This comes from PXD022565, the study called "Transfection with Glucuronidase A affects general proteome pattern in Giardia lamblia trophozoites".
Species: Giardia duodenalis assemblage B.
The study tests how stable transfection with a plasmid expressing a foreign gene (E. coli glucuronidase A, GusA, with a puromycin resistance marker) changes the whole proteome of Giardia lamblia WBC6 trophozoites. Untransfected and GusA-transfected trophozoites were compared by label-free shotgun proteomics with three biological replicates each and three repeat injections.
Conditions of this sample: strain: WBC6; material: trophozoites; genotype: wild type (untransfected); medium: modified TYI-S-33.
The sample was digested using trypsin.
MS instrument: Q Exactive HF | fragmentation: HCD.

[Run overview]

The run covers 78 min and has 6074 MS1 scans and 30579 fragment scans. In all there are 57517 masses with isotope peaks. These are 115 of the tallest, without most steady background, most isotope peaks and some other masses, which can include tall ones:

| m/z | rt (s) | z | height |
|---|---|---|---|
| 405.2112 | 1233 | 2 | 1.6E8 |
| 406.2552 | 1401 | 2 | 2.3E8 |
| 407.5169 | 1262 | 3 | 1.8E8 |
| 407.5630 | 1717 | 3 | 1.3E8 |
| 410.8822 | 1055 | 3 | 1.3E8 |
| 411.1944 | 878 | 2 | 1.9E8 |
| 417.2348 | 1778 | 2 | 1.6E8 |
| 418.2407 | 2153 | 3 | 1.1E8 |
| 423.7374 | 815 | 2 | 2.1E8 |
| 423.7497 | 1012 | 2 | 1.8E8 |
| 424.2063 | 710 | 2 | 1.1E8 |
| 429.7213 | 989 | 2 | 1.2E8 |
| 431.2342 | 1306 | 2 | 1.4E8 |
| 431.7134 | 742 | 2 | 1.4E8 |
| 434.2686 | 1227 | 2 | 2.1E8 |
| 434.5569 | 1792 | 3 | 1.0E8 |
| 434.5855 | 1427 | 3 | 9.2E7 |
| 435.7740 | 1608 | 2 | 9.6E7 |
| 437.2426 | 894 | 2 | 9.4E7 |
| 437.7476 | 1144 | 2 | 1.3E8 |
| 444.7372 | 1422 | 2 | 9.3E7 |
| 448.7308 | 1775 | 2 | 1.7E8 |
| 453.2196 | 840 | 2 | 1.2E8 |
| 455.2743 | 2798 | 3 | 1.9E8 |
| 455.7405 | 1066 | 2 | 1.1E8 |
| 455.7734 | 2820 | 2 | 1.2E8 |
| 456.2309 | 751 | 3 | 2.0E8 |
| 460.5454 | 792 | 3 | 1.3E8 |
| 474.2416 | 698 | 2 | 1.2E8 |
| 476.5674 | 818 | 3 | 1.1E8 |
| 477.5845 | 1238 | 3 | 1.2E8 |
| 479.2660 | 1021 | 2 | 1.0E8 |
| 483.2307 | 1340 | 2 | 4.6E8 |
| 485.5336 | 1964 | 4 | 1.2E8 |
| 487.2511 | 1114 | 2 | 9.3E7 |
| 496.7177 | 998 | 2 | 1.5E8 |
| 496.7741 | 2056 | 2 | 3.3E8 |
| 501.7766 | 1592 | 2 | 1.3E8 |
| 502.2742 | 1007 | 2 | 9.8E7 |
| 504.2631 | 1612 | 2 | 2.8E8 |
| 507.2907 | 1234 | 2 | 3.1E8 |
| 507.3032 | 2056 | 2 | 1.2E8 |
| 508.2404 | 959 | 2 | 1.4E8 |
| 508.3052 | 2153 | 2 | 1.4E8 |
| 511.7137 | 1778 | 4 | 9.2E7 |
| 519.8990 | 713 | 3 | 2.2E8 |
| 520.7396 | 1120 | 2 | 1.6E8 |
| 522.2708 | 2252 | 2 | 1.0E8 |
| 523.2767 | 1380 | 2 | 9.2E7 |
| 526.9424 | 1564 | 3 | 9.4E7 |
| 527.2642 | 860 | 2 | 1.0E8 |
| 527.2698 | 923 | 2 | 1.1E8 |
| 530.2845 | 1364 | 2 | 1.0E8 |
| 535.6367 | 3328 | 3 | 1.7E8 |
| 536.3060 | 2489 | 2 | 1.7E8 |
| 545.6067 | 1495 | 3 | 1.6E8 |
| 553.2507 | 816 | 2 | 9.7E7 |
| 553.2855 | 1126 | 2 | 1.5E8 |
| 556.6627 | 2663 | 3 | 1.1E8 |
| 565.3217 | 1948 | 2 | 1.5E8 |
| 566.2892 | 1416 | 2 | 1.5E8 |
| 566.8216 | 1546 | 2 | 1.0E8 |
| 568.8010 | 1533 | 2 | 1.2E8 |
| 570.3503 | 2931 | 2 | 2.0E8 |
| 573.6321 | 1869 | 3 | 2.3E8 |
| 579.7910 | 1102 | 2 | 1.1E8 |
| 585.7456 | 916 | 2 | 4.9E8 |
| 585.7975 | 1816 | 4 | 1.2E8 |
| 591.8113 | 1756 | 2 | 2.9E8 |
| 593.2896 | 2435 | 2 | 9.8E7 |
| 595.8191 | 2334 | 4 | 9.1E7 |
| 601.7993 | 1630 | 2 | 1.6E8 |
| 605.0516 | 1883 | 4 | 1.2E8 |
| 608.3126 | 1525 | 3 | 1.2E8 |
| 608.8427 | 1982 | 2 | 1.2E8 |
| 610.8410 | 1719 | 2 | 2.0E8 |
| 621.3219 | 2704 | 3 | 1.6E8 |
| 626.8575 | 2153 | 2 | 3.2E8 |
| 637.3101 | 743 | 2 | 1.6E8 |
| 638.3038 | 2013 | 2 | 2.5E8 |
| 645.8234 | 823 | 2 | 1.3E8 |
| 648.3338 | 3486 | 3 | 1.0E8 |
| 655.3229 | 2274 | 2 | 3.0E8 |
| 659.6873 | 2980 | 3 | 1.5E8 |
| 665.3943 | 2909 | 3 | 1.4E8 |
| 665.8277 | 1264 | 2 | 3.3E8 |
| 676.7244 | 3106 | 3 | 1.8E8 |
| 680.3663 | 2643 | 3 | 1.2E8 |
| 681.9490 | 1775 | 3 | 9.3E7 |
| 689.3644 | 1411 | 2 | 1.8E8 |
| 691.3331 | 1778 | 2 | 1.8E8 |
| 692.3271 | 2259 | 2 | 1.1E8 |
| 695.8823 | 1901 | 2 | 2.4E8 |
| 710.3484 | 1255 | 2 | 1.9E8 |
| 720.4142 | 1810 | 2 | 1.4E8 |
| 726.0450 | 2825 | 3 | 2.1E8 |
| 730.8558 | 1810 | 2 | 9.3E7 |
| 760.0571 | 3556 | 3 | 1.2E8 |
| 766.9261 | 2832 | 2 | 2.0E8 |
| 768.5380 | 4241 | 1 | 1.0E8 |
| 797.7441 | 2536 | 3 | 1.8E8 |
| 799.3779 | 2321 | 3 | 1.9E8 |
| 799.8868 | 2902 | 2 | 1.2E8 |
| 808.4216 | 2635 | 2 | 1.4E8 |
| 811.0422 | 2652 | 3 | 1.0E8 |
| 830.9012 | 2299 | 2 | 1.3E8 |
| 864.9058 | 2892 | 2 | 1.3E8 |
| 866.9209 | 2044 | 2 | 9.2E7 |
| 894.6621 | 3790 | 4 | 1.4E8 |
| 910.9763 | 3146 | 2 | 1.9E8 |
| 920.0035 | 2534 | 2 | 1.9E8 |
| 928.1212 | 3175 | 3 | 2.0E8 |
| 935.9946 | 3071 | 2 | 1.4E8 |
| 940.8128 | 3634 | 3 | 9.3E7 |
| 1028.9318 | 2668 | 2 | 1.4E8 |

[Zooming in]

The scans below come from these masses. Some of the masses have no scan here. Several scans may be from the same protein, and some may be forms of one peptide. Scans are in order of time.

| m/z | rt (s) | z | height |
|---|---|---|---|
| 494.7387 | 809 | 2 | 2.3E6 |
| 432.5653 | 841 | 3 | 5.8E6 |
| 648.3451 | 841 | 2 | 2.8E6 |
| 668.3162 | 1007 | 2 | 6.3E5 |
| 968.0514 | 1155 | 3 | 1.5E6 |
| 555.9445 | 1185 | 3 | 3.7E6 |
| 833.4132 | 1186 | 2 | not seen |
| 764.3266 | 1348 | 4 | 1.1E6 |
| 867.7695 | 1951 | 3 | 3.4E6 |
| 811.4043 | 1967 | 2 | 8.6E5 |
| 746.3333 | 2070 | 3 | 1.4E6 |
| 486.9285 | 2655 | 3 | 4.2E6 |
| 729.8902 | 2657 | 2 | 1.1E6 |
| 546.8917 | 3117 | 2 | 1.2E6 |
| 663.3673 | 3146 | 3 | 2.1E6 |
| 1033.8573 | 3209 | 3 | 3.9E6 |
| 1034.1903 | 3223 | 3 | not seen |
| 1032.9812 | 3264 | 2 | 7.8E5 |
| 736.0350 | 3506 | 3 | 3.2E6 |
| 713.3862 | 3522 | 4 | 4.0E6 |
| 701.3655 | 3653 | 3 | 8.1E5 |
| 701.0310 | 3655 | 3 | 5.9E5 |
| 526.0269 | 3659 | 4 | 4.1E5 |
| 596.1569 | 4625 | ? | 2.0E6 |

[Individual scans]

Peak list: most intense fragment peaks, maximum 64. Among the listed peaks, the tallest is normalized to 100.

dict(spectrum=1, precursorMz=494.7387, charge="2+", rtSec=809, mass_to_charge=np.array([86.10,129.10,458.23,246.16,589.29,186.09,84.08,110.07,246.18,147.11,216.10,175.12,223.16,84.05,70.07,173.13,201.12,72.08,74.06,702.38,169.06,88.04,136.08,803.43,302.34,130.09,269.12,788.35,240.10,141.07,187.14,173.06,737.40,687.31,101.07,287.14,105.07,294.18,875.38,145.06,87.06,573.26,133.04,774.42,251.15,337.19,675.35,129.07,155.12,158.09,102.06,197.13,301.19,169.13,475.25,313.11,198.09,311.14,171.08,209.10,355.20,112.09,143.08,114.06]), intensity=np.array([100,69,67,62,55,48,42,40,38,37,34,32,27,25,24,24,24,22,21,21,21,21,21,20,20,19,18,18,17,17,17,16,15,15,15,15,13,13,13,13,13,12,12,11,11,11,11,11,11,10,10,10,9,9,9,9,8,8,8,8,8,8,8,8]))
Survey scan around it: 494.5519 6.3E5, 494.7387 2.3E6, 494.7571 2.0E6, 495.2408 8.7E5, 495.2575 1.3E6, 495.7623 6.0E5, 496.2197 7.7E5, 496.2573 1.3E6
Peptide call: LSTNDPDAR, 99%
Interpreted peaks: y1 +R 175.12, y2 +A 246.16, y4 +PD 458.23, y5 +D 573.26, y5++ 287.14, y6 +N 687.31, y7 +T 788.35, y8 +S 875.38, b2 +LS 201.12, y1-NH3 158.09, a2 173.13, Imm-P 70.07, Imm-T 74.06, Imm-L/I 86.10, Imm-N 87.06, Imm-D 88.04, Imm-R-NH3 112.09

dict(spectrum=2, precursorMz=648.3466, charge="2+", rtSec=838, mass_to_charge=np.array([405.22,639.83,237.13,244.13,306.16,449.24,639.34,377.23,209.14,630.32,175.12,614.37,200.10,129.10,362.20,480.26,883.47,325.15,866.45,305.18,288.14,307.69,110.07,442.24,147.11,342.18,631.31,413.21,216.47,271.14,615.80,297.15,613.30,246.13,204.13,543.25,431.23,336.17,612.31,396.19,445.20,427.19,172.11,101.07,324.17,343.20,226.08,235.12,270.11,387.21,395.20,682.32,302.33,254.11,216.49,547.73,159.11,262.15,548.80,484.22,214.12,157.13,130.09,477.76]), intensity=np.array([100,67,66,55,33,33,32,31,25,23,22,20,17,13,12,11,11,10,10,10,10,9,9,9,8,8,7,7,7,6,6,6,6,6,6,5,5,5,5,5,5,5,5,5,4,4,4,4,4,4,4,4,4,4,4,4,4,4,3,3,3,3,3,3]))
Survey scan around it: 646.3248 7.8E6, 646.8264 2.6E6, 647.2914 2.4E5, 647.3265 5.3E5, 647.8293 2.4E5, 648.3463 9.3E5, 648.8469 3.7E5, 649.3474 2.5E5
Peptide call: QAAAAPGDSPVRR, 99%
Interpreted peaks: y1 +R 175.12, y5 614.37, y8 +PGD 883.47, y8++ 442.24, y9++ +A 477.76, y11++ +AA 548.80, b2 +QA 200.10, b3 +A 271.14, b4 +A 342.18, b5 +A 413.21, b8 +PGD 682.32, y8-NH3 866.45, b3-NH3 254.11, b4-H2O 324.17, b4-NH3 325.15, b5-H2O 395.20, b5-NH3 396.19, a1 101.07, a2 172.11, parent-H2O++ 639.34, parent-NH3++ 639.83, int(AAA) 214.12, int(PGD) 270.11, int(AAPG) 297.15

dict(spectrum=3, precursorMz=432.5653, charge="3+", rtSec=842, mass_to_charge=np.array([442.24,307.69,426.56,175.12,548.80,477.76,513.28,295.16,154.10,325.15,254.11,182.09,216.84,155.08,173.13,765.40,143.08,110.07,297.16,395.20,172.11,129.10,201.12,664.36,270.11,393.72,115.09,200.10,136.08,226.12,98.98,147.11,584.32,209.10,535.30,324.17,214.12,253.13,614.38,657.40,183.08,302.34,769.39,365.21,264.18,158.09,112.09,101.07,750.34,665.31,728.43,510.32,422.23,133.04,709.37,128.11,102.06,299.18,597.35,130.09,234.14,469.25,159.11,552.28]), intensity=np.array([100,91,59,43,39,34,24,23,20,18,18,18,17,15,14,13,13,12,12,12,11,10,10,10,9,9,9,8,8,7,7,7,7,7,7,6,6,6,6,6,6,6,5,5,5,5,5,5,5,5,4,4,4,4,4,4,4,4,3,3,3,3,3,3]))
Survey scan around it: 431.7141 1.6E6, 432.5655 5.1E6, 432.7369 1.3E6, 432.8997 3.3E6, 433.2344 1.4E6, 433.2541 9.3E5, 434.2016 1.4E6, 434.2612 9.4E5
Same neutral mass as scan 2, at another charge and at about the same time. The peaks in common include that scan's b2, y1, y5, y8++, y9++ and y11++.
Peptide call: QAAAAPGDSPVRR, 99%
Interpreted peaks: y1 +R 175.12, y4++ +PVR 264.18, y5 +S 614.38, y5++ 307.69, y6++ +D 365.21, y7++ +G 393.72, y8++ +P 442.24, y9++ +A 477.76, y10++ +A 513.28, y11++ +A 548.80, y12++ +A 584.32, b2 +QA 200.10, y1-NH3 158.09, y4-NH3 510.32, y5-NH3 597.35, y5-NH3++ 299.18, y7-NH3 769.39, y9-NH3++ 469.25, b2-H2O 182.09, b2-NH3 183.08, b3-H2O 253.13, b3-NH3 254.11, b4-H2O 324.17, b4-NH3 325.15, b5-H2O 395.20, b12-H2O++ 552.28, a1 101.07, a2 172.11, parent-H2O+++ 426.56, int(AA-CO) 115.09, int(AA) 143.08, int(PG) 155.08, int(AAA) 214.12, int(APG) 226.12, int(PGD) 270.11, int(AAPG) 297.16, Imm-R-NH3 112.09

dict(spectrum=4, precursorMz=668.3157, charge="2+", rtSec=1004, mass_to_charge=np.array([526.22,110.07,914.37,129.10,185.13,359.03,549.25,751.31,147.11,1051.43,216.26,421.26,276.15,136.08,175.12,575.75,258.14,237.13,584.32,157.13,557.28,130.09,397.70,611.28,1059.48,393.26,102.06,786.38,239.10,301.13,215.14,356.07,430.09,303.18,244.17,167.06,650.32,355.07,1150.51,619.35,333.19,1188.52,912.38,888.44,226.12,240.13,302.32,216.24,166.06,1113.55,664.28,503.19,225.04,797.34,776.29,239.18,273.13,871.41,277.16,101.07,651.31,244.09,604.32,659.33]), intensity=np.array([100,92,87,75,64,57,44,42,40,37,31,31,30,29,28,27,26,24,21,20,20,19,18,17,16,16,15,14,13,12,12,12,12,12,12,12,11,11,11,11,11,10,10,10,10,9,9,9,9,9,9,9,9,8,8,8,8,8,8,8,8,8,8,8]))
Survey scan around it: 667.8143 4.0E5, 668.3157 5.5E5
Peptide call: IAVHYSDSGEEK as its M+1 isotope, 99%
Interpreted peaks: y1 +K 147.11, y2 +E 276.15, y5 +SGE 549.25, y6 +D 664.28, y7 +S 751.31, y8 +Y 914.37, y9 +H 1051.43, y9++ 526.22, y10 +V 1150.51, y10++ 575.75, y11++ +A 611.28, b2 +IA 185.13, b4 +VH 421.26, b5 +Y 584.32, b7 +SD 786.38, b10 +SGE 1059.48, b11 +E 1188.52, y1-H2O 129.10, y1-NH3 130.09, y2-H2O 258.14, a2 157.13, a4 393.26, int(VH) 237.13, int(HY-CO) 273.13, int(HY) 301.13, int(HYSD) 503.19, Imm-E 102.06, Imm-H 110.07, Imm-Y 136.08

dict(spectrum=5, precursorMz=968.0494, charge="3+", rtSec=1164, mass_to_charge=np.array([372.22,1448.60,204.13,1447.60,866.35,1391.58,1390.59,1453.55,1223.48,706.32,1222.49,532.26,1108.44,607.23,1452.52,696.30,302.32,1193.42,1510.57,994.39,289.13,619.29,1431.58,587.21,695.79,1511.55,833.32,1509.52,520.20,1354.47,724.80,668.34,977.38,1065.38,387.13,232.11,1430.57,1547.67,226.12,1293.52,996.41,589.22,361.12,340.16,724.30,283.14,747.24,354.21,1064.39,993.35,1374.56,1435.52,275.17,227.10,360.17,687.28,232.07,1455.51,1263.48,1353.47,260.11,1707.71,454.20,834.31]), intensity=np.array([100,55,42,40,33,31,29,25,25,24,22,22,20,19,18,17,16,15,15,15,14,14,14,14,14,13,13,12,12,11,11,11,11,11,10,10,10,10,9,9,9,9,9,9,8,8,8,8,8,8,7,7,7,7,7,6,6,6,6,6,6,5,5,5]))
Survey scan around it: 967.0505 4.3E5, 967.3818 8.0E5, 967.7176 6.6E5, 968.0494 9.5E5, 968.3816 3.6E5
Peptide call: no peptide assigned

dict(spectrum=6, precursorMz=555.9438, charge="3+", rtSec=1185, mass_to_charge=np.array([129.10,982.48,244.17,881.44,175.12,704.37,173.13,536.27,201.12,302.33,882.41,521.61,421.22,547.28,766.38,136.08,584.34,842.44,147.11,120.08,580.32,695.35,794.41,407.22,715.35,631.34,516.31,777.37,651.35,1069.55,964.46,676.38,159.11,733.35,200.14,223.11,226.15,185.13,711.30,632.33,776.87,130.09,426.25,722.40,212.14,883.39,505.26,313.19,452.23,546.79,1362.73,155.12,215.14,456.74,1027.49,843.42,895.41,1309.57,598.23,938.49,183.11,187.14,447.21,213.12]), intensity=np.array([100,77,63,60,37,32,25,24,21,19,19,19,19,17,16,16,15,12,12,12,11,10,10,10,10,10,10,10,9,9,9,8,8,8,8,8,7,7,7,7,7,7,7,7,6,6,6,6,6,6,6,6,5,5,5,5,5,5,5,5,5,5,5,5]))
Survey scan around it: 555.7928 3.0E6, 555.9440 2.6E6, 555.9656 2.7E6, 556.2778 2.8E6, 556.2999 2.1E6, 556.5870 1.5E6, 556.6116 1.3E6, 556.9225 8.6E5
Peptide call: LSSDGHNLSGNPSGVPK, 99%
Interpreted peaks: y1 +K 147.11, y2 +P 244.17, y6 584.34, y9 +SGN 842.44, y11 +NL 1069.55, y13++ +GH 632.33, y15++ +SD 733.35, y16++ +S 776.87, b2 +LS 201.12, b7 711.30, y1-H2O 129.10, y1-NH3 130.09, y2-H2O 226.15, y10-NH3 938.49, b2-H2O 183.11, b9-H2O++ 447.21, a2 173.13, y16++ isotope 777.37
Probable second peptide in the scan: KTSYDEIVR, charge 2, m/z 555.79; its peaks: y1 175.12, y4 516.31, y5 631.34, y7 881.44, y8 982.48

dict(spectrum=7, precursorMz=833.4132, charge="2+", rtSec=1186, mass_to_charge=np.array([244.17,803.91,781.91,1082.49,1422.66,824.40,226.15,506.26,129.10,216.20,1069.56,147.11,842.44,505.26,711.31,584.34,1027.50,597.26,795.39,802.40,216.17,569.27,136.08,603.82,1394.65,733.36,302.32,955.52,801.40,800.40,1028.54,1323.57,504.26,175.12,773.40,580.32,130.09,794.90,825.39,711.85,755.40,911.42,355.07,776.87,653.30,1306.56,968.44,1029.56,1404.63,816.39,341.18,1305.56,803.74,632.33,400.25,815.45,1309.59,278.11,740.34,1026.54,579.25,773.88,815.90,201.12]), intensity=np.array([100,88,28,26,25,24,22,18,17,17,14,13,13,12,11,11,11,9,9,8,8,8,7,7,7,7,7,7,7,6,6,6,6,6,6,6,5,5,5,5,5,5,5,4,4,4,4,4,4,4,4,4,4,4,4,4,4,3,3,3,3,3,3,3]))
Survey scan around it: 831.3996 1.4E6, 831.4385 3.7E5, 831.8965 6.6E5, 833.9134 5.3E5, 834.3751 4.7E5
Same neutral mass as scan 6, in a different charge state and at about the same time. The peaks in common include scan 6's y1, y2, y6, y9, y11, y13++, y15++ and y16++.
Peptide call: LSSDGHNLSGNPSGVPK, 99%
Interpreted peaks: y1 +K 147.11, y2 +P 244.17, y4 +GV 400.25, y6 +PS 584.34, y8 +GN 755.40, y9 +S 842.44, y10 +L 955.52, y11 +N 1069.56, y12++ +H 603.82, y13++ +G 632.33, y15++ +SD 733.36, y16++ +S 776.87, b2 +LS 201.12, b6 597.26, b7 +N 711.31, b8 +L 824.40, b9 +S 911.42, b10 +G 968.44, b11 +N 1082.49, b15 1422.66, y1-H2O 129.10, y1-NH3 130.09, y2-H2O 226.15, b6-H2O 579.25, b14-NH3 1306.56, b14-H2O++ 653.30, a6 569.27, int(PSGV) 341.18

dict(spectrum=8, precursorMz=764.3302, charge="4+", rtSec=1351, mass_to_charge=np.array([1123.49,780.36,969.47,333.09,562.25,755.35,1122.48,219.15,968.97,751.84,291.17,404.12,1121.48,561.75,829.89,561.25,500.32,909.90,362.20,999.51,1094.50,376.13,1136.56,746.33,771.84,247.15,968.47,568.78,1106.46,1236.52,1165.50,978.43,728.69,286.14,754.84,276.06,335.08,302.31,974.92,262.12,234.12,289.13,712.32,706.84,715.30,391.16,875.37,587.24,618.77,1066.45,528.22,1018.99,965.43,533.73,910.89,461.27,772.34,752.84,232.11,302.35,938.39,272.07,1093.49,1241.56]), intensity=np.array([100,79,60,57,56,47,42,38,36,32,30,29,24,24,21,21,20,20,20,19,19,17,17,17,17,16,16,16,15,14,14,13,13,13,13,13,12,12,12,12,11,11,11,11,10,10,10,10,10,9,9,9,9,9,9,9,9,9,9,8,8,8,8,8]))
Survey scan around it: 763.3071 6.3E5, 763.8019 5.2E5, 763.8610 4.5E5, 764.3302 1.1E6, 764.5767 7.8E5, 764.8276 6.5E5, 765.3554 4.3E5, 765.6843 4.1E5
Peptide call: C(cam)KPC(cam)SLEC(cam)AEC(cam)VGPANNQC(cam)SAC(cam)PAGKK as its M+1 isotope, 90%
Interpreted peaks: y5 500.32, y14++ 751.84, y15++ +G 780.36, y16++ +V 829.89, y17++ +C(cam) 909.90, b2 +C(cam)K 289.13, b6 746.33, b7 +E 875.37, y15-NH3++ 771.84, y18-H2O++ 965.43, b4-H2O 528.22, int(QC(cam)S) 376.13, int(PC(cam)SLE) 587.24

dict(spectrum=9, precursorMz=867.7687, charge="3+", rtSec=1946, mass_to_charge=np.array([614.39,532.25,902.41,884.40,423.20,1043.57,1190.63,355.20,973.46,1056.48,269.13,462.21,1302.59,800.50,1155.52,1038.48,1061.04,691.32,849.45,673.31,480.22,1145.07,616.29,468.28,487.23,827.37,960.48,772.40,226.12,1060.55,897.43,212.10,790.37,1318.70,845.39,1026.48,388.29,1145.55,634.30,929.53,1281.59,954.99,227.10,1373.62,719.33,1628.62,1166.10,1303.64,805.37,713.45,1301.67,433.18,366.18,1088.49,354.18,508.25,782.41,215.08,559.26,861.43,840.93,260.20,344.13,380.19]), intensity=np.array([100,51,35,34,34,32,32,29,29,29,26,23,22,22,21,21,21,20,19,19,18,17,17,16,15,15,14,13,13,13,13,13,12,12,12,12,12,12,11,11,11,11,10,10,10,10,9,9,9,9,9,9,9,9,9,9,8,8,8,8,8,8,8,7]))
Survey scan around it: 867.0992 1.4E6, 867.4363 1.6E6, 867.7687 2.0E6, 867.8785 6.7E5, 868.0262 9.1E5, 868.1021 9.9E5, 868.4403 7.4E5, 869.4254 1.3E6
Peptide call: GPGGPGGPGGPGGPGPQQFNESVPEKIK as its M+2 isotope, 70%; PGGGPGGPGGPGGPGPQQFNESVPEKIK as its M+2 isotope, 30%
Interpreted peaks, assuming the first: y2 +IK 260.20, y3 +K 388.29, y5 +PE 614.39, y6 +V 713.45, y7 +S 800.50, y8 +E 929.53, y9 +N 1043.57, y10 +F 1190.63, y11 +Q 1318.70, y13++ +PQ 772.40, y15++ +PG 849.45, y18++ +PGG 954.99, y21++ +PGG 1060.55, y24++ +PGG 1166.10, b3 +GPG 212.10, b4 +G 269.13, b5 +P 366.18, b6 +G 423.20, b7 +G 480.22, b9 +PG 634.30, b10 +G 691.32, b12 +PG 845.39, b13 +G 902.41, b15 +PG 1056.48, b17 +PQ 1281.59, y11-NH3 1301.67, y15-NH3++ 840.93, b7-H2O 462.21, b8-H2O 559.26, b9-H2O 616.29, b10-H2O 673.31, b12-H2O 827.37, b13-H2O 884.40, b15-H2O 1038.48, parent-NH3+++ 861.43, int(PQ) 226.12, int(PE) 227.10, int(PQQ) 354.18, int(PEK) 355.20, int(PGPQ) 380.19, int(PEKI) 468.28, int(PGPQQ) 508.25, y21++ isotope 1061.04

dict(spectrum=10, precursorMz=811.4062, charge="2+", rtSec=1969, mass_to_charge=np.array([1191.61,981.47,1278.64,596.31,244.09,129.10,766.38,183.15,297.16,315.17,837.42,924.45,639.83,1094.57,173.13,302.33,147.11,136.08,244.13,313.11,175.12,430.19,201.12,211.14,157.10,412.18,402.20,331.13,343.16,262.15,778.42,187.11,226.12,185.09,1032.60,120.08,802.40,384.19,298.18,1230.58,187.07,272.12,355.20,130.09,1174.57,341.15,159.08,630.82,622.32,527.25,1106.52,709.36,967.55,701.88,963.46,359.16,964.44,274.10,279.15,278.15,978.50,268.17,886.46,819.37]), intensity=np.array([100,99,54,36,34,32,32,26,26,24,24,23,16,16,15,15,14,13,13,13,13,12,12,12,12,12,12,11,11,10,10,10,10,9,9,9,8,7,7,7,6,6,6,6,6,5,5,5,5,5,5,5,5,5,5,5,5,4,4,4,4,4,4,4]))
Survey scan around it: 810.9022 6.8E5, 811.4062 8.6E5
Peptide call: ADGVSPIGSAGSNFVSR as its M+1 isotope, 99%
Interpreted peaks: y1 +R 175.12, y2 +S 262.15, y6 709.36, y7 +G 766.38, y8 +A 837.42, y9 +S 924.45, y10 +G 981.47, y11 +I 1094.57, y12 +P 1191.61, y12++ 596.31, y13 +S 1278.64, y13++ 639.83, b2 +AD 187.07, b3 +G 244.09, b4 +V 343.16, b5 +S 430.19, b6 +P 527.25, y10-H2O 963.46, y10-NH3 964.44, y12-NH3 1174.57, y13-H2O++ 630.82, b5-H2O 412.18, a2 159.08, a4 315.17, a5 402.20, int(GV-CO) 129.10, int(GV) 157.10, int(PI-CO) 183.15, int(SP) 185.09, int(VS) 187.11, int(PI) 211.14, int(GVS-H2O) 226.12, int(GVS) 244.13, int(PIG) 268.17, int(DGV) 272.12, int(SPI) 298.18, int(SPIG) 355.20, int(DGVS) 359.16, Imm-F 120.08

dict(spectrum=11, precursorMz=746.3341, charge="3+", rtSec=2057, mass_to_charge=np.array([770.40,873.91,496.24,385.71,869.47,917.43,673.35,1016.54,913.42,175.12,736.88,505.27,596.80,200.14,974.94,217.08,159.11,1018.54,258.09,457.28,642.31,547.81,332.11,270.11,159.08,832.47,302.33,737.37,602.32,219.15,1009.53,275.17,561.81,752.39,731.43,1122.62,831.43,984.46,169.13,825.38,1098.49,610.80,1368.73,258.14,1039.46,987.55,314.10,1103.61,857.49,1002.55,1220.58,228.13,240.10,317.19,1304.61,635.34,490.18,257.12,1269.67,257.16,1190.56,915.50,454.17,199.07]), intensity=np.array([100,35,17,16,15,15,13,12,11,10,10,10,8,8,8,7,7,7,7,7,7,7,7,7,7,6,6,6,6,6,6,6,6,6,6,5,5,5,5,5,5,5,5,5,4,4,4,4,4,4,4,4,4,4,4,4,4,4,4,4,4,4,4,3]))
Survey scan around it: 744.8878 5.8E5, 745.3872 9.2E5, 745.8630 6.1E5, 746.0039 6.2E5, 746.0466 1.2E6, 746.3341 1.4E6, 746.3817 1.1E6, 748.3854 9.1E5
Peptide call: ASEDSPC(cam)PLTMTDEELRER as its M+1 isotope, 90%
Interpreted peaks: y1 +R 175.12, y6 831.43, y13++ 825.38, y14++ +P 873.91, y15++ +S 917.43, y16++ +D 974.94, y17++ +E 1039.46, b2 +AS 159.08, b5 +EDS 490.18, b3-H2O 270.11

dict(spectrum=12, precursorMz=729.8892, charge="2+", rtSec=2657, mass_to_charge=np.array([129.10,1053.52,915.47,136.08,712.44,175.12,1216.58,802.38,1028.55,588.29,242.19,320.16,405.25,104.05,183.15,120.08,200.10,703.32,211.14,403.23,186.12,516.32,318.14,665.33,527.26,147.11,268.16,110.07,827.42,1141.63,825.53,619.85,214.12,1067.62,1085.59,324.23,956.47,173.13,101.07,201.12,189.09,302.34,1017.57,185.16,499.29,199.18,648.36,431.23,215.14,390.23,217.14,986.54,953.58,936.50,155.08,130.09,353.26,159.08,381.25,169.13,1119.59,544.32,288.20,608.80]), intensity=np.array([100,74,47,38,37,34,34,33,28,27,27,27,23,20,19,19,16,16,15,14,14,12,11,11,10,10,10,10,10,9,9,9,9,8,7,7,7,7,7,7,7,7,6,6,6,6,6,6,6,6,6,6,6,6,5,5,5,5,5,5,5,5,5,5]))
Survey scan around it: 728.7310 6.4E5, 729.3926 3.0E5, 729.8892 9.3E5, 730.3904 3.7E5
Peptide call: YGPLLLVDHFER, 99%
Interpreted peaks: y1 +R 175.12, y4 +HFE 588.29, y5 +D 703.32, y6 +V 802.38, y7 +L 915.47, y8 +L 1028.55, y9 +L 1141.63, y10++ +P 619.85, y11++ +G 648.36, b3 +YGP 318.14, b4 +L 431.23, b5 +L 544.32, a4 403.23, a5 516.32, int(GPL) 268.16, int(PLL) 324.23, int(GPLL) 381.25, Imm-H 110.07, Imm-F 120.08, Imm-Y 136.08

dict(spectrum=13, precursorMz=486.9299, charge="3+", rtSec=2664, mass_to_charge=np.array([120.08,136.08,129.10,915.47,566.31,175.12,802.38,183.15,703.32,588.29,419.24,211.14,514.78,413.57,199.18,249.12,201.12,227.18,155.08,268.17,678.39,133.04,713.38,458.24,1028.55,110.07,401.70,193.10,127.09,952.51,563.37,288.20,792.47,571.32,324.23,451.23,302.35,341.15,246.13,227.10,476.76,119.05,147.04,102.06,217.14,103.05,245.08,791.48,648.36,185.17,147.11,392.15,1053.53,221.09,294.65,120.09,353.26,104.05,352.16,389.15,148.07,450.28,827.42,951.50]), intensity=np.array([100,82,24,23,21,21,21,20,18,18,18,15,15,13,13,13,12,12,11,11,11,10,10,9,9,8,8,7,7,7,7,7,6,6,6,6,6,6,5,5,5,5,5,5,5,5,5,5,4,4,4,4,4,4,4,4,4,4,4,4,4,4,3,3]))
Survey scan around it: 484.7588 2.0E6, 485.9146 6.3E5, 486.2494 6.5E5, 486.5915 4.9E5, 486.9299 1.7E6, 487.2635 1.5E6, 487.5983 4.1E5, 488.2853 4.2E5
The same neutral mass as scan 12, at another charge and at about the same time. Recurring here: that scan's y1, y4, y5, y6, y7, y8 and y11++.
Peptide call: YGPLLLVDHFER, 99%
Interpreted peaks: y1 +R 175.12, y3 +FE 451.23, y4 +H 588.29, y4++ 294.65, y5 +D 703.32, y5++ 352.16, y6 +V 802.38, y6++ 401.70, y7 +L 915.47, y7++ 458.24, y8 +L 1028.55, y8++ 514.78, y9++ +L 571.32, y10+++ +P 413.57, y11++ +G 648.36, b2 +YG 221.09, a2 193.10, int(GP-CO) 127.09, int(GP) 155.08, int(PL-CO) 183.15, int(LL-CO) 199.18, int(PL) 211.14, int(LL) 227.18, int(GPL) 268.17, int(PLL) 324.23, Imm-E 102.06, Imm-H 110.07, Imm-F 120.08, Imm-Y 136.08
Probable second peptide in the scan: FEDLC(cam)IDLFRK, charge 3, m/z 485.92; its peaks: y1 147.11, b3 392.15, y3 450.28, y4 563.37, y5 678.39, y6 791.48

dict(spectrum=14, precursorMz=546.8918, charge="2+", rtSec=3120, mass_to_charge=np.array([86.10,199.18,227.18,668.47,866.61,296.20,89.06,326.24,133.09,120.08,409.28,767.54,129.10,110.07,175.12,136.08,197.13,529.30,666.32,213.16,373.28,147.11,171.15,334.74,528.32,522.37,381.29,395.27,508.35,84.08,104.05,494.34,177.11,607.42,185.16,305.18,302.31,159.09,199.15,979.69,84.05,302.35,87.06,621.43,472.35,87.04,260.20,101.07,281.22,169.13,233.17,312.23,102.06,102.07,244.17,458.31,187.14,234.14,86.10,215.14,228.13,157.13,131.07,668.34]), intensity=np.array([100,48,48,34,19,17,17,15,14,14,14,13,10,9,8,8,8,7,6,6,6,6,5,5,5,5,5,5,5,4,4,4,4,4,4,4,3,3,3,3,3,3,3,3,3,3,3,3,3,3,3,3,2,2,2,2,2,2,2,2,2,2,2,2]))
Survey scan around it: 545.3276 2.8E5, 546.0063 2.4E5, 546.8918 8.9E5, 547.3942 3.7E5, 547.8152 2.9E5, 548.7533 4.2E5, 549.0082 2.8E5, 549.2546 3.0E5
Peptide call: ILVVPVVILK, 99%
Interpreted peaks: y1 +K 147.11, y2 +L 260.20, y3 +I 373.28, y4 +V 472.35, y6 +PV 668.47, y6++ 334.74, y7 +V 767.54, y8 +V 866.61, y9 +L 979.69, b2 +IL 227.18, b3 +V 326.24, b5 +VP 522.37, b6 +V 621.43, y1-H2O 129.10, a2 199.18, int(VP-CO) 169.13, int(VV-CO) 171.15, int(LV-CO) 185.16, int(VP) 197.13, int(VV) 199.15, int(LV) 213.16, int(VVP) 296.20, int(LVV) 312.23, int(VVPV) 395.27, int(LVVP) 409.28, Imm-K-NH3 84.08, Imm-L/I 86.10

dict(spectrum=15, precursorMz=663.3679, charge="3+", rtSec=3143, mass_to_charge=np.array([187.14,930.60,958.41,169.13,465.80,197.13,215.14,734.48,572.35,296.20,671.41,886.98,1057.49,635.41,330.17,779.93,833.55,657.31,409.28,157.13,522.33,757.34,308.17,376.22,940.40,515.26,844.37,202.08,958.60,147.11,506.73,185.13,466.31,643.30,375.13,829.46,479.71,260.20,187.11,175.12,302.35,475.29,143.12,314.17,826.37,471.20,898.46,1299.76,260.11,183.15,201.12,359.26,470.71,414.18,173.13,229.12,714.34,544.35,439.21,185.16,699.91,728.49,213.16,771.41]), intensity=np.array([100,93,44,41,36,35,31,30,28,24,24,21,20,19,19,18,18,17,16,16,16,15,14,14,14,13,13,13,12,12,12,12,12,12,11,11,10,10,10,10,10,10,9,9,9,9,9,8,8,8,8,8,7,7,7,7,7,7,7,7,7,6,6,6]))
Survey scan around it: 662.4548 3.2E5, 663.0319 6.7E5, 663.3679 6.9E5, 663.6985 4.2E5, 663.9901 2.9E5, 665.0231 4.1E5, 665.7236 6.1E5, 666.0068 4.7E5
Peptide call: IGHMGFNSNVPVVLYVLK as its M+1 isotope, 99%
Interpreted peaks: y1 +K 147.11, y2 +L 260.20, y3 +V 359.26, y4 +Y 522.33, y5 +L 635.41, y6 +V 734.48, y7 +V 833.55, y8 +P 930.60, y8++ 465.80, b3 +IGH 308.17, b4 +M 439.21, b6 +GF 643.30, b7 +N 757.34, b8 +S 844.37, b9 +N 958.41, b9++ 479.71, b10 +V 1057.49, b8-H2O 826.37, b8-NH3++ 414.18, b9-H2O 940.40, b9-H2O++ 470.71, b9-NH3++ 471.20, a2 143.12, int(VP-CO) 169.13, int(VL-CO) 185.16, int(VP) 197.13, int(NS) 202.08, int(VL) 213.16, int(VPV) 296.20, int(VLY) 376.22, int(PVVL) 409.28, int(VVLY) 475.29, int(PVVLY) 572.35, int(PVVLYV) 671.41

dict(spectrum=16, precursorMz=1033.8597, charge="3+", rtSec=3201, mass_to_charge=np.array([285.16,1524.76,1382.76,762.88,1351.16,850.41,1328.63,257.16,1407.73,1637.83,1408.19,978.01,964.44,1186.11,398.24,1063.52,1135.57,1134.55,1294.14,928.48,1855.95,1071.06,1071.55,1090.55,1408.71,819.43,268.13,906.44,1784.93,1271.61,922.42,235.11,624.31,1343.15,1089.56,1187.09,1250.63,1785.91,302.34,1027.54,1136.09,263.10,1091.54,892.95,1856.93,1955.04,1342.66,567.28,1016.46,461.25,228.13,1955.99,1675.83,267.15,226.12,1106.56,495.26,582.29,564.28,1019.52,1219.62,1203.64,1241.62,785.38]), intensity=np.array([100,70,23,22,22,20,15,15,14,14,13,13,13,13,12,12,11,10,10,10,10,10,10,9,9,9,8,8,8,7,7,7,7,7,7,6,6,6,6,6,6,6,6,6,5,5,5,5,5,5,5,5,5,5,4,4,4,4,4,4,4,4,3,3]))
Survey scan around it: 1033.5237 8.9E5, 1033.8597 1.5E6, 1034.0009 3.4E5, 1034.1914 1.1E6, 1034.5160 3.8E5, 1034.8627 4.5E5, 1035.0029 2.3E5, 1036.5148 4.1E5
Peptide call: NGLINSETESVVAFLPVGHAVNPEYGQTR as its M+1 isotope, 99%
Interpreted peaks: y4 461.25, y5 +Y 624.31, y7 +PE 850.41, y8 +N 964.44, y9 +V 1063.52, y10 +A 1134.55, y11 +H 1271.61, y12 +G 1328.63, y14 +PV 1524.76, y14++ 762.88, y15 +L 1637.83, y15++ 819.43, y16 +F 1784.93, y16++ 892.95, y17 +A 1855.95, y17++ 928.48, y18 +V 1955.04, y18++ 978.01, y19++ +V 1027.54, y20++ +S 1071.06, y21++ +E 1135.57, y22++ +T 1186.11, y23++ +E 1250.63, y24++ +S 1294.14, y25++ +N 1351.16, y26++ +I 1407.73, b3 +NGL 285.16, b4 +I 398.24, y23-H2O++ 1241.62, y25-NH3++ 1342.66, b3-H2O 267.15, b3-NH3 268.13, b5-NH3 495.26, b6-NH3 582.29, a3 257.16, int(IN) 228.13

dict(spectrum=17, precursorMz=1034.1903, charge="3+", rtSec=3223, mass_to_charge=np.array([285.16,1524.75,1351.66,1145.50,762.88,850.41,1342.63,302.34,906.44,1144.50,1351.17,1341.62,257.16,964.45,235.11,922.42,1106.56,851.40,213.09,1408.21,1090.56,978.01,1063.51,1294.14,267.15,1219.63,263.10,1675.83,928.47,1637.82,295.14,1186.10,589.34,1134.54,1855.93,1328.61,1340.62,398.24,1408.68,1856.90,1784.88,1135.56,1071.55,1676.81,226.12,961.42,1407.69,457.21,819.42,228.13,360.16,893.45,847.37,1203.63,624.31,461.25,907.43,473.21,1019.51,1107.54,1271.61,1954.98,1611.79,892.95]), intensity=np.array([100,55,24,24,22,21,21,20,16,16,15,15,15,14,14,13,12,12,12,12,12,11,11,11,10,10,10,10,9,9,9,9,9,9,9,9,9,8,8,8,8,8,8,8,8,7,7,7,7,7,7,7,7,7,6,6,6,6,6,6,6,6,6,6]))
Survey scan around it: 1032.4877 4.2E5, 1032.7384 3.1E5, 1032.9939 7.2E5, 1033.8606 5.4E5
Peptide call: NGLINSETESVVAFLPVGHAVNPEYGQTR as its M+2 isotope, 90%; NGLIN(deam)SETESVVAFLPVGHAVNPEYGQTR as its M+1 isotope, 10%
Interpreted peaks, assuming the first: y4 461.25, y5 +Y 624.31, y7 +PE 850.41, y8 +N 964.45, y9 +V 1063.51, y10 +A 1134.54, y11 +H 1271.61, y12 +G 1328.61, y14 +PV 1524.75, y14++ 762.88, y15 +L 1637.82, y15++ 819.42, y16 +F 1784.88, y16++ 892.95, y17 +A 1855.93, y17++ 928.47, y18 +V 1954.98, y18++ 978.01, y21++ +ESV 1135.56, y22++ +T 1186.10, y24++ +SE 1294.14, y25++ +N 1351.17, y26++ +I 1407.69, b3 +NGL 285.16, b4 +I 398.24, y25-NH3++ 1342.63, b3-H2O 267.15, a3 257.16, int(IN) 228.13, y16++ isotope 893.45

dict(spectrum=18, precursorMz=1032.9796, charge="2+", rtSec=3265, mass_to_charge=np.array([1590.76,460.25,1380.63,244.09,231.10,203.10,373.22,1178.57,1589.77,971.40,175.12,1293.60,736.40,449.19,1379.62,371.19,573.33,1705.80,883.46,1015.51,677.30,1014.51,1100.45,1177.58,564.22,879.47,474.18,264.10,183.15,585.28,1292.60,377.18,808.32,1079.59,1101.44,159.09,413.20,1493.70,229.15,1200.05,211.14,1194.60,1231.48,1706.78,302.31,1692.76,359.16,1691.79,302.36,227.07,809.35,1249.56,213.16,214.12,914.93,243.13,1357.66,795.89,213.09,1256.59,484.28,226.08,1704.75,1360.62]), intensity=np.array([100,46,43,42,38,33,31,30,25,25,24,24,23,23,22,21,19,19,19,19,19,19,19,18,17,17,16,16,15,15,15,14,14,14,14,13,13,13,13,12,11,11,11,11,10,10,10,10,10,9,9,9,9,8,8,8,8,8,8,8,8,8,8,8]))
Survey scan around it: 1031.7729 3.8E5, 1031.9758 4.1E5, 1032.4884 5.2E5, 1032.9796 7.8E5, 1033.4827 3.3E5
Peptide call: TEQDPLSDYMFYLSPTR as its M+2 isotope, 99%
Interpreted peaks: y1 +R 175.12, y3 +PT 373.22, y4 +S 460.25, y5 +L 573.33, y6 +Y 736.40, y7 +F 883.46, y8 +M 1014.51, y9 +Y 1177.58, y10 +D 1292.60, y11 +S 1379.62, y13 +PL 1589.77, b2 +TE 231.10, b3 +Q 359.16, b4 +D 474.18, b2-H2O 213.09, a2 203.10, y8 isotope 1015.51, y9 isotope 1178.57, y10 isotope 1293.60, y11 isotope 1380.63, y13 isotope 1590.76

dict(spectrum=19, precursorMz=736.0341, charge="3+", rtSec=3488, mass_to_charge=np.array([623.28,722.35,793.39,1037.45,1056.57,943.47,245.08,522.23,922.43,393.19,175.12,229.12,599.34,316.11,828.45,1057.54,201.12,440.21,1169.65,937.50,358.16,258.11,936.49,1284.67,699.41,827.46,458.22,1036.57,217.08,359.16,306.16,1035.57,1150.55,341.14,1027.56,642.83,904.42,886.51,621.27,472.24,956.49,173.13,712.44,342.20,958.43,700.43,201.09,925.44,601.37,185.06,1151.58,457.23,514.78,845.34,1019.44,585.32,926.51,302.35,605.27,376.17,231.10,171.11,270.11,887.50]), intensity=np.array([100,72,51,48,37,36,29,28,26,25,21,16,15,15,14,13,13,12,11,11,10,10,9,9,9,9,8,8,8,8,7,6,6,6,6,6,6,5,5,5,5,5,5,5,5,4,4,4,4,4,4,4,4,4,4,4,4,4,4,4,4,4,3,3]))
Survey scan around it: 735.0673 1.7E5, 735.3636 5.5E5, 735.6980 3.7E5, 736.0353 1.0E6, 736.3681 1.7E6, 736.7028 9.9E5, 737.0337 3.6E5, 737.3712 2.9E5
Peptide call: AGETVKLEDLLDEAVTESMR, 99%
Interpreted peaks: y1 +R 175.12, y2 +M 306.16, y3 +S 393.19, y4 +E 522.23, y5 +T 623.28, y6 +V 722.35, y7 +A 793.39, y8 +E 922.43, y9 +D 1037.45, y10 +L 1150.55, b3 +AGE 258.11, b4 +T 359.16, b5 +V 458.22, b7 +KL 699.41, b8 +E 828.45, b9 +D 943.47, b9++ 472.24, b10 +L 1056.57, b11 +L 1169.65, b11++ 585.32, b12 +D 1284.67, b12++ 642.83, y3-NH3 376.17, y5-H2O 605.27, y8-H2O 904.42, y9-H2O 1019.44, b4-H2O 341.14, b5-H2O 440.21, int(AV) 171.11, int(TV-CO) 173.13, int(EA) 201.09, int(TV) 201.12, int(ES) 217.08, int(DL) 229.12, int(ET) 231.10, int(ED) 245.08, int(DEA) 316.11, int(DLL) 342.20, int(LED) 358.16, int(DLLD) 457.23

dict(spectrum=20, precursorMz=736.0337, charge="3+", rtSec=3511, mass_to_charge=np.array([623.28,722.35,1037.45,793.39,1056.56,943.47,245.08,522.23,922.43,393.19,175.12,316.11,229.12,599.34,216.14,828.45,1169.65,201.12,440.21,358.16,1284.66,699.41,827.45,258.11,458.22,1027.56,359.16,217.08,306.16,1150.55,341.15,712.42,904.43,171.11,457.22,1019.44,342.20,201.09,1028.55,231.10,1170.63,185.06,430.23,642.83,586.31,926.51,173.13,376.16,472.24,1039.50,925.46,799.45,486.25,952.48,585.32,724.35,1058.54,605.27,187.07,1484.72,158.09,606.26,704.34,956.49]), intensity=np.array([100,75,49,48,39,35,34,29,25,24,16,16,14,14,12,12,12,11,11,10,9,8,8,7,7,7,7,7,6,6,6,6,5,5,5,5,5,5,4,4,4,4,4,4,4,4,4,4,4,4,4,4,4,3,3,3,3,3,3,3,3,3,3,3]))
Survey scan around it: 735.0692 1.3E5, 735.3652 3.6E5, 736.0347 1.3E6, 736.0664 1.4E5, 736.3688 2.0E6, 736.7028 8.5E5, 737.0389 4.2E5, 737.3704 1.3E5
Same precursor as scan 19 and at about the same time. The peaks in common include scan 19's y3, y4, y5, y6, y7, y8, y9 and y10.
Peptide call: AGETVKLEDLLDEAVTESMR, 99%
Interpreted peaks: y1 +R 175.12, y2 +M 306.16, y3 +S 393.19, y4 +E 522.23, y5 +T 623.28, y6 +V 722.35, y7 +A 793.39, y8 +E 922.43, y9 +D 1037.45, y10 +L 1150.55, y18++ 1039.50, b3 +AGE 258.11, b4 +T 359.16, b5 +V 458.22, b6 +K 586.31, b7 +L 699.41, b8 +E 828.45, b9 +D 943.47, b9++ 472.24, b10 +L 1056.56, b11 +L 1169.65, b11++ 585.32, b12 +D 1284.66, b12++ 642.83, b14 +EA 1484.72, y1-NH3 158.09, y3-NH3 376.16, y5-H2O 605.27, y5-NH3 606.26, y6-H2O 704.34, y8-H2O 904.43, y9-H2O 1019.44, b4-H2O 341.15, b5-H2O 440.21, b9-H2O 925.46, a5 430.23, int(AV) 171.11, int(TV-CO) 173.13, int(GE) 187.07, int(EA) 201.09, int(TV) 201.12, int(ES) 217.08, int(DL) 229.12, int(ET) 231.10, int(ED) 245.08, int(DEA) 316.11, int(DLL) 342.20, int(LED) 358.16, int(KLED) 486.25

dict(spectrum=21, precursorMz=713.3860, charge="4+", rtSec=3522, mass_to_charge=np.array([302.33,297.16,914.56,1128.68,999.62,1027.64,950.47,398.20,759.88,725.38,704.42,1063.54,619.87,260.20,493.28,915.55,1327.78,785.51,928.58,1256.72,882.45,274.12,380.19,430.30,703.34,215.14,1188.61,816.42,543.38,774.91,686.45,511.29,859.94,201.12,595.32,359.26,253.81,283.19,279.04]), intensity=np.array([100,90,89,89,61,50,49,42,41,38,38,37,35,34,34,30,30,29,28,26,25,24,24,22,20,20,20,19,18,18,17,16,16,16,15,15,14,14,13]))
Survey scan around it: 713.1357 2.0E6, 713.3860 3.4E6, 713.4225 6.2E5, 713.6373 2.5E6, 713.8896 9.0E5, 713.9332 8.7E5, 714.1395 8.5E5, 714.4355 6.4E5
Peptide call: KKPLAFSSEEALVSWLLSSHTLYSR as its M+1 isotope, 60%
Interpreted peaks: y8 950.47, y9 +L 1063.54, y12++ +SWL 725.38, y13++ +V 774.91, b11 1188.61, y6-NH3++ 380.19

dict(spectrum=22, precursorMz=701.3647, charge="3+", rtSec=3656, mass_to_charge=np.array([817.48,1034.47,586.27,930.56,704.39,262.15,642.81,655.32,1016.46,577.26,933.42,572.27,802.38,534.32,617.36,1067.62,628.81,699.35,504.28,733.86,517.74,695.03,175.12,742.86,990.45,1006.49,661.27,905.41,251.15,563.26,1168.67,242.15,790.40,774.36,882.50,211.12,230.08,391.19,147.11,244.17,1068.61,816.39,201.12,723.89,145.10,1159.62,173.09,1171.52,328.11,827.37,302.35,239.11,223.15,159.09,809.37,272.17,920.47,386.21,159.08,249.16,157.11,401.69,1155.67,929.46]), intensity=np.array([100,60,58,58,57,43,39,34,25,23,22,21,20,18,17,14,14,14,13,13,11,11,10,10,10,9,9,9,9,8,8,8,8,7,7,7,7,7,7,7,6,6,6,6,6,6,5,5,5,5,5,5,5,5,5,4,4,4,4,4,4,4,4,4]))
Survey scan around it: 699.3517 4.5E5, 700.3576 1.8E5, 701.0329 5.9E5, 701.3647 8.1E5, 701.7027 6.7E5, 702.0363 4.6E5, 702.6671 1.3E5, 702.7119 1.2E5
Peptide call: RAPQSDFMTHLLSLLESR as its M+1 isotope, 99%
Interpreted peaks: y1 +R 175.12, y2 +S 262.15, y3 +E 391.19, y4 +L 504.28, y5 +L 617.36, y6 +S 704.39, y7 +L 817.48, y8 +L 930.56, y9 +H 1067.62, y9++ 534.32, y10 +T 1168.67, y12++ +FM 723.89, b6 655.32, b7 +F 802.38, b7++ 401.69, b8 +M 933.42, b9 +T 1034.47, b9++ 517.74, b10++ +H 586.27, b11++ +L 642.81, b12++ +L 699.35, b13++ +S 742.86, b16++ +LLE 920.47, y1-H2O 157.11, b2-NH3 211.12, b9-H2O 1016.46, b10-H2O++ 577.26, b13-H2O++ 733.86, b14-H2O++ 790.40, parent-H2O+++ 695.03, int(LS) 201.12, int(HL-CO) 223.15, int(TH) 239.11, int(HL) 251.15

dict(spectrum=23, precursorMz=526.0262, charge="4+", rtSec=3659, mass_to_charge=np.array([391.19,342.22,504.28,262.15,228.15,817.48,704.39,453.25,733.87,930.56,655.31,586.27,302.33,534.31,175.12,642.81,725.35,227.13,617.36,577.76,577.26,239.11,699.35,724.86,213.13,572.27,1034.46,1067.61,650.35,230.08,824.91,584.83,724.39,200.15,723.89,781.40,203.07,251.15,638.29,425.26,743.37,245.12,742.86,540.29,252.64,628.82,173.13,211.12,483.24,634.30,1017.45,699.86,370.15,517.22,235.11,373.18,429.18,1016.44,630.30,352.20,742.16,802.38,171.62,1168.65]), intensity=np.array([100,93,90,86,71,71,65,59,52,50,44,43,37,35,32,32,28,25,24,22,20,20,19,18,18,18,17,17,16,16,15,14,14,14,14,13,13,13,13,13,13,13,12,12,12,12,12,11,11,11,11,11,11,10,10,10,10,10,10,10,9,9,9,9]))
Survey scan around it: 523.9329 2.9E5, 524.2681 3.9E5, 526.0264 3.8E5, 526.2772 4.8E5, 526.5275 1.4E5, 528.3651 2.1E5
Peptide call: RAPQSDFMTHLLSLLESR, 99%
Interpreted peaks: y1 +R 175.12, y2 +S 262.15, y3 +E 391.19, y4 +L 504.28, y4++ 252.64, y5 +L 617.36, y6 +S 704.39, y7 +L 817.48, y8 +L 930.56, y9 +H 1067.61, y9++ 534.31, y10 +T 1168.65, y10++ 584.83, y11++ +M 650.35, y12++ +F 723.89, y13++ +D 781.40, y14++ +S 824.91, b2 +RA 228.15, b4 +PQ 453.25, b4++ 227.13, b5 +S 540.29, b6 +D 655.31, b7 +F 802.38, b9 +MT 1034.46, b10++ +H 586.27, b11++ +L 642.81, b12++ +L 699.35, b13++ +S 742.86, y2-NH3 245.12, y3-H2O 373.18, b2-NH3 211.12, b6-NH3 638.29, b9-NH3 1017.45, b10-H2O++ 577.26, b10-NH3++ 577.76, b11-NH3++ 634.30, b13-H2O++ 733.87, a2 200.15, a4 425.26, int(SD) 203.07, int(TH) 239.11, int(HL) 251.15, int(THL) 352.20, int(MTH) 370.15, int(MTHL) 483.24, int(FMTH) 517.22, y12++ isotope 724.39

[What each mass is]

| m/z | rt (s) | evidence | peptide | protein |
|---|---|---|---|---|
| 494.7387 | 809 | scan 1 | LSTNDPDAR | - |
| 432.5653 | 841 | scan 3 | QAAAAPGDSPVRR | - |
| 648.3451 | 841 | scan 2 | QAAAAPGDSPVRR | - |
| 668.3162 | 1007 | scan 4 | IAVHYSDSGEEK as its M+1 isotope | - |
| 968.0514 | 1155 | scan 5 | unlabelled | - |
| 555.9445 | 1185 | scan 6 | LSSDGHNLSGNPSGVPK | - |
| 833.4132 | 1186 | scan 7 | LSSDGHNLSGNPSGVPK | - |
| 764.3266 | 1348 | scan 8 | C(cam)KPC(cam)SLEC(cam)AEC(cam)VGPANNQC(cam)SAC(cam)PAGKK as its M+1 isotope | - |
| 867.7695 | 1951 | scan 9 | GPGGPGGPGGPGGPGPQQFNESVPEKIK as its M+2 isotope (uncertain) | - |
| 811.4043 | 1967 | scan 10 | ADGVSPIGSAGSNFVSR as its M+1 isotope | - |
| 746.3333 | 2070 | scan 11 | ASEDSPC(cam)PLTMTDEELRER as its M+1 isotope | - |
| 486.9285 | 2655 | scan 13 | YGPLLLVDHFER | - |
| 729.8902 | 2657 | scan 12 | YGPLLLVDHFER | - |
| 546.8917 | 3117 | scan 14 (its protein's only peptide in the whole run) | ILVVPVVILK | Uncharacterized protein (A0A132NPZ4) (rests on one peptide) |
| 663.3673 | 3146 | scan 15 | IGHMGFNSNVPVVLYVLK as its M+1 isotope | - |
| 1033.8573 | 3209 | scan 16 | NGLINSETESVVAFLPVGHAVNPEYGQTR as its M+1 isotope | - |
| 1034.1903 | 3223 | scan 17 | NGLINSETESVVAFLPVGHAVNPEYGQTR as its M+2 isotope | - |
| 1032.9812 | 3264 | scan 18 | TEQDPLSDYMFYLSPTR as its M+2 isotope | - |
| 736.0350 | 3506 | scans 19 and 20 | AGETVKLEDLLDEAVTESMR | - |
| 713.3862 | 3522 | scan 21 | KKPLAFSSEEALVSWLLSSHTLYSR as its M+1 isotope (uncertain) | - |
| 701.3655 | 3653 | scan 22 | RAPQSDFMTHLLSLLESR as its M+1 isotope | - |
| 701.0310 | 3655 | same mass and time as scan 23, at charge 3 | RAPQSDFMTHLLSLLESR | - |
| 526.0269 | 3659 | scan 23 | RAPQSDFMTHLLSLLESR | - |
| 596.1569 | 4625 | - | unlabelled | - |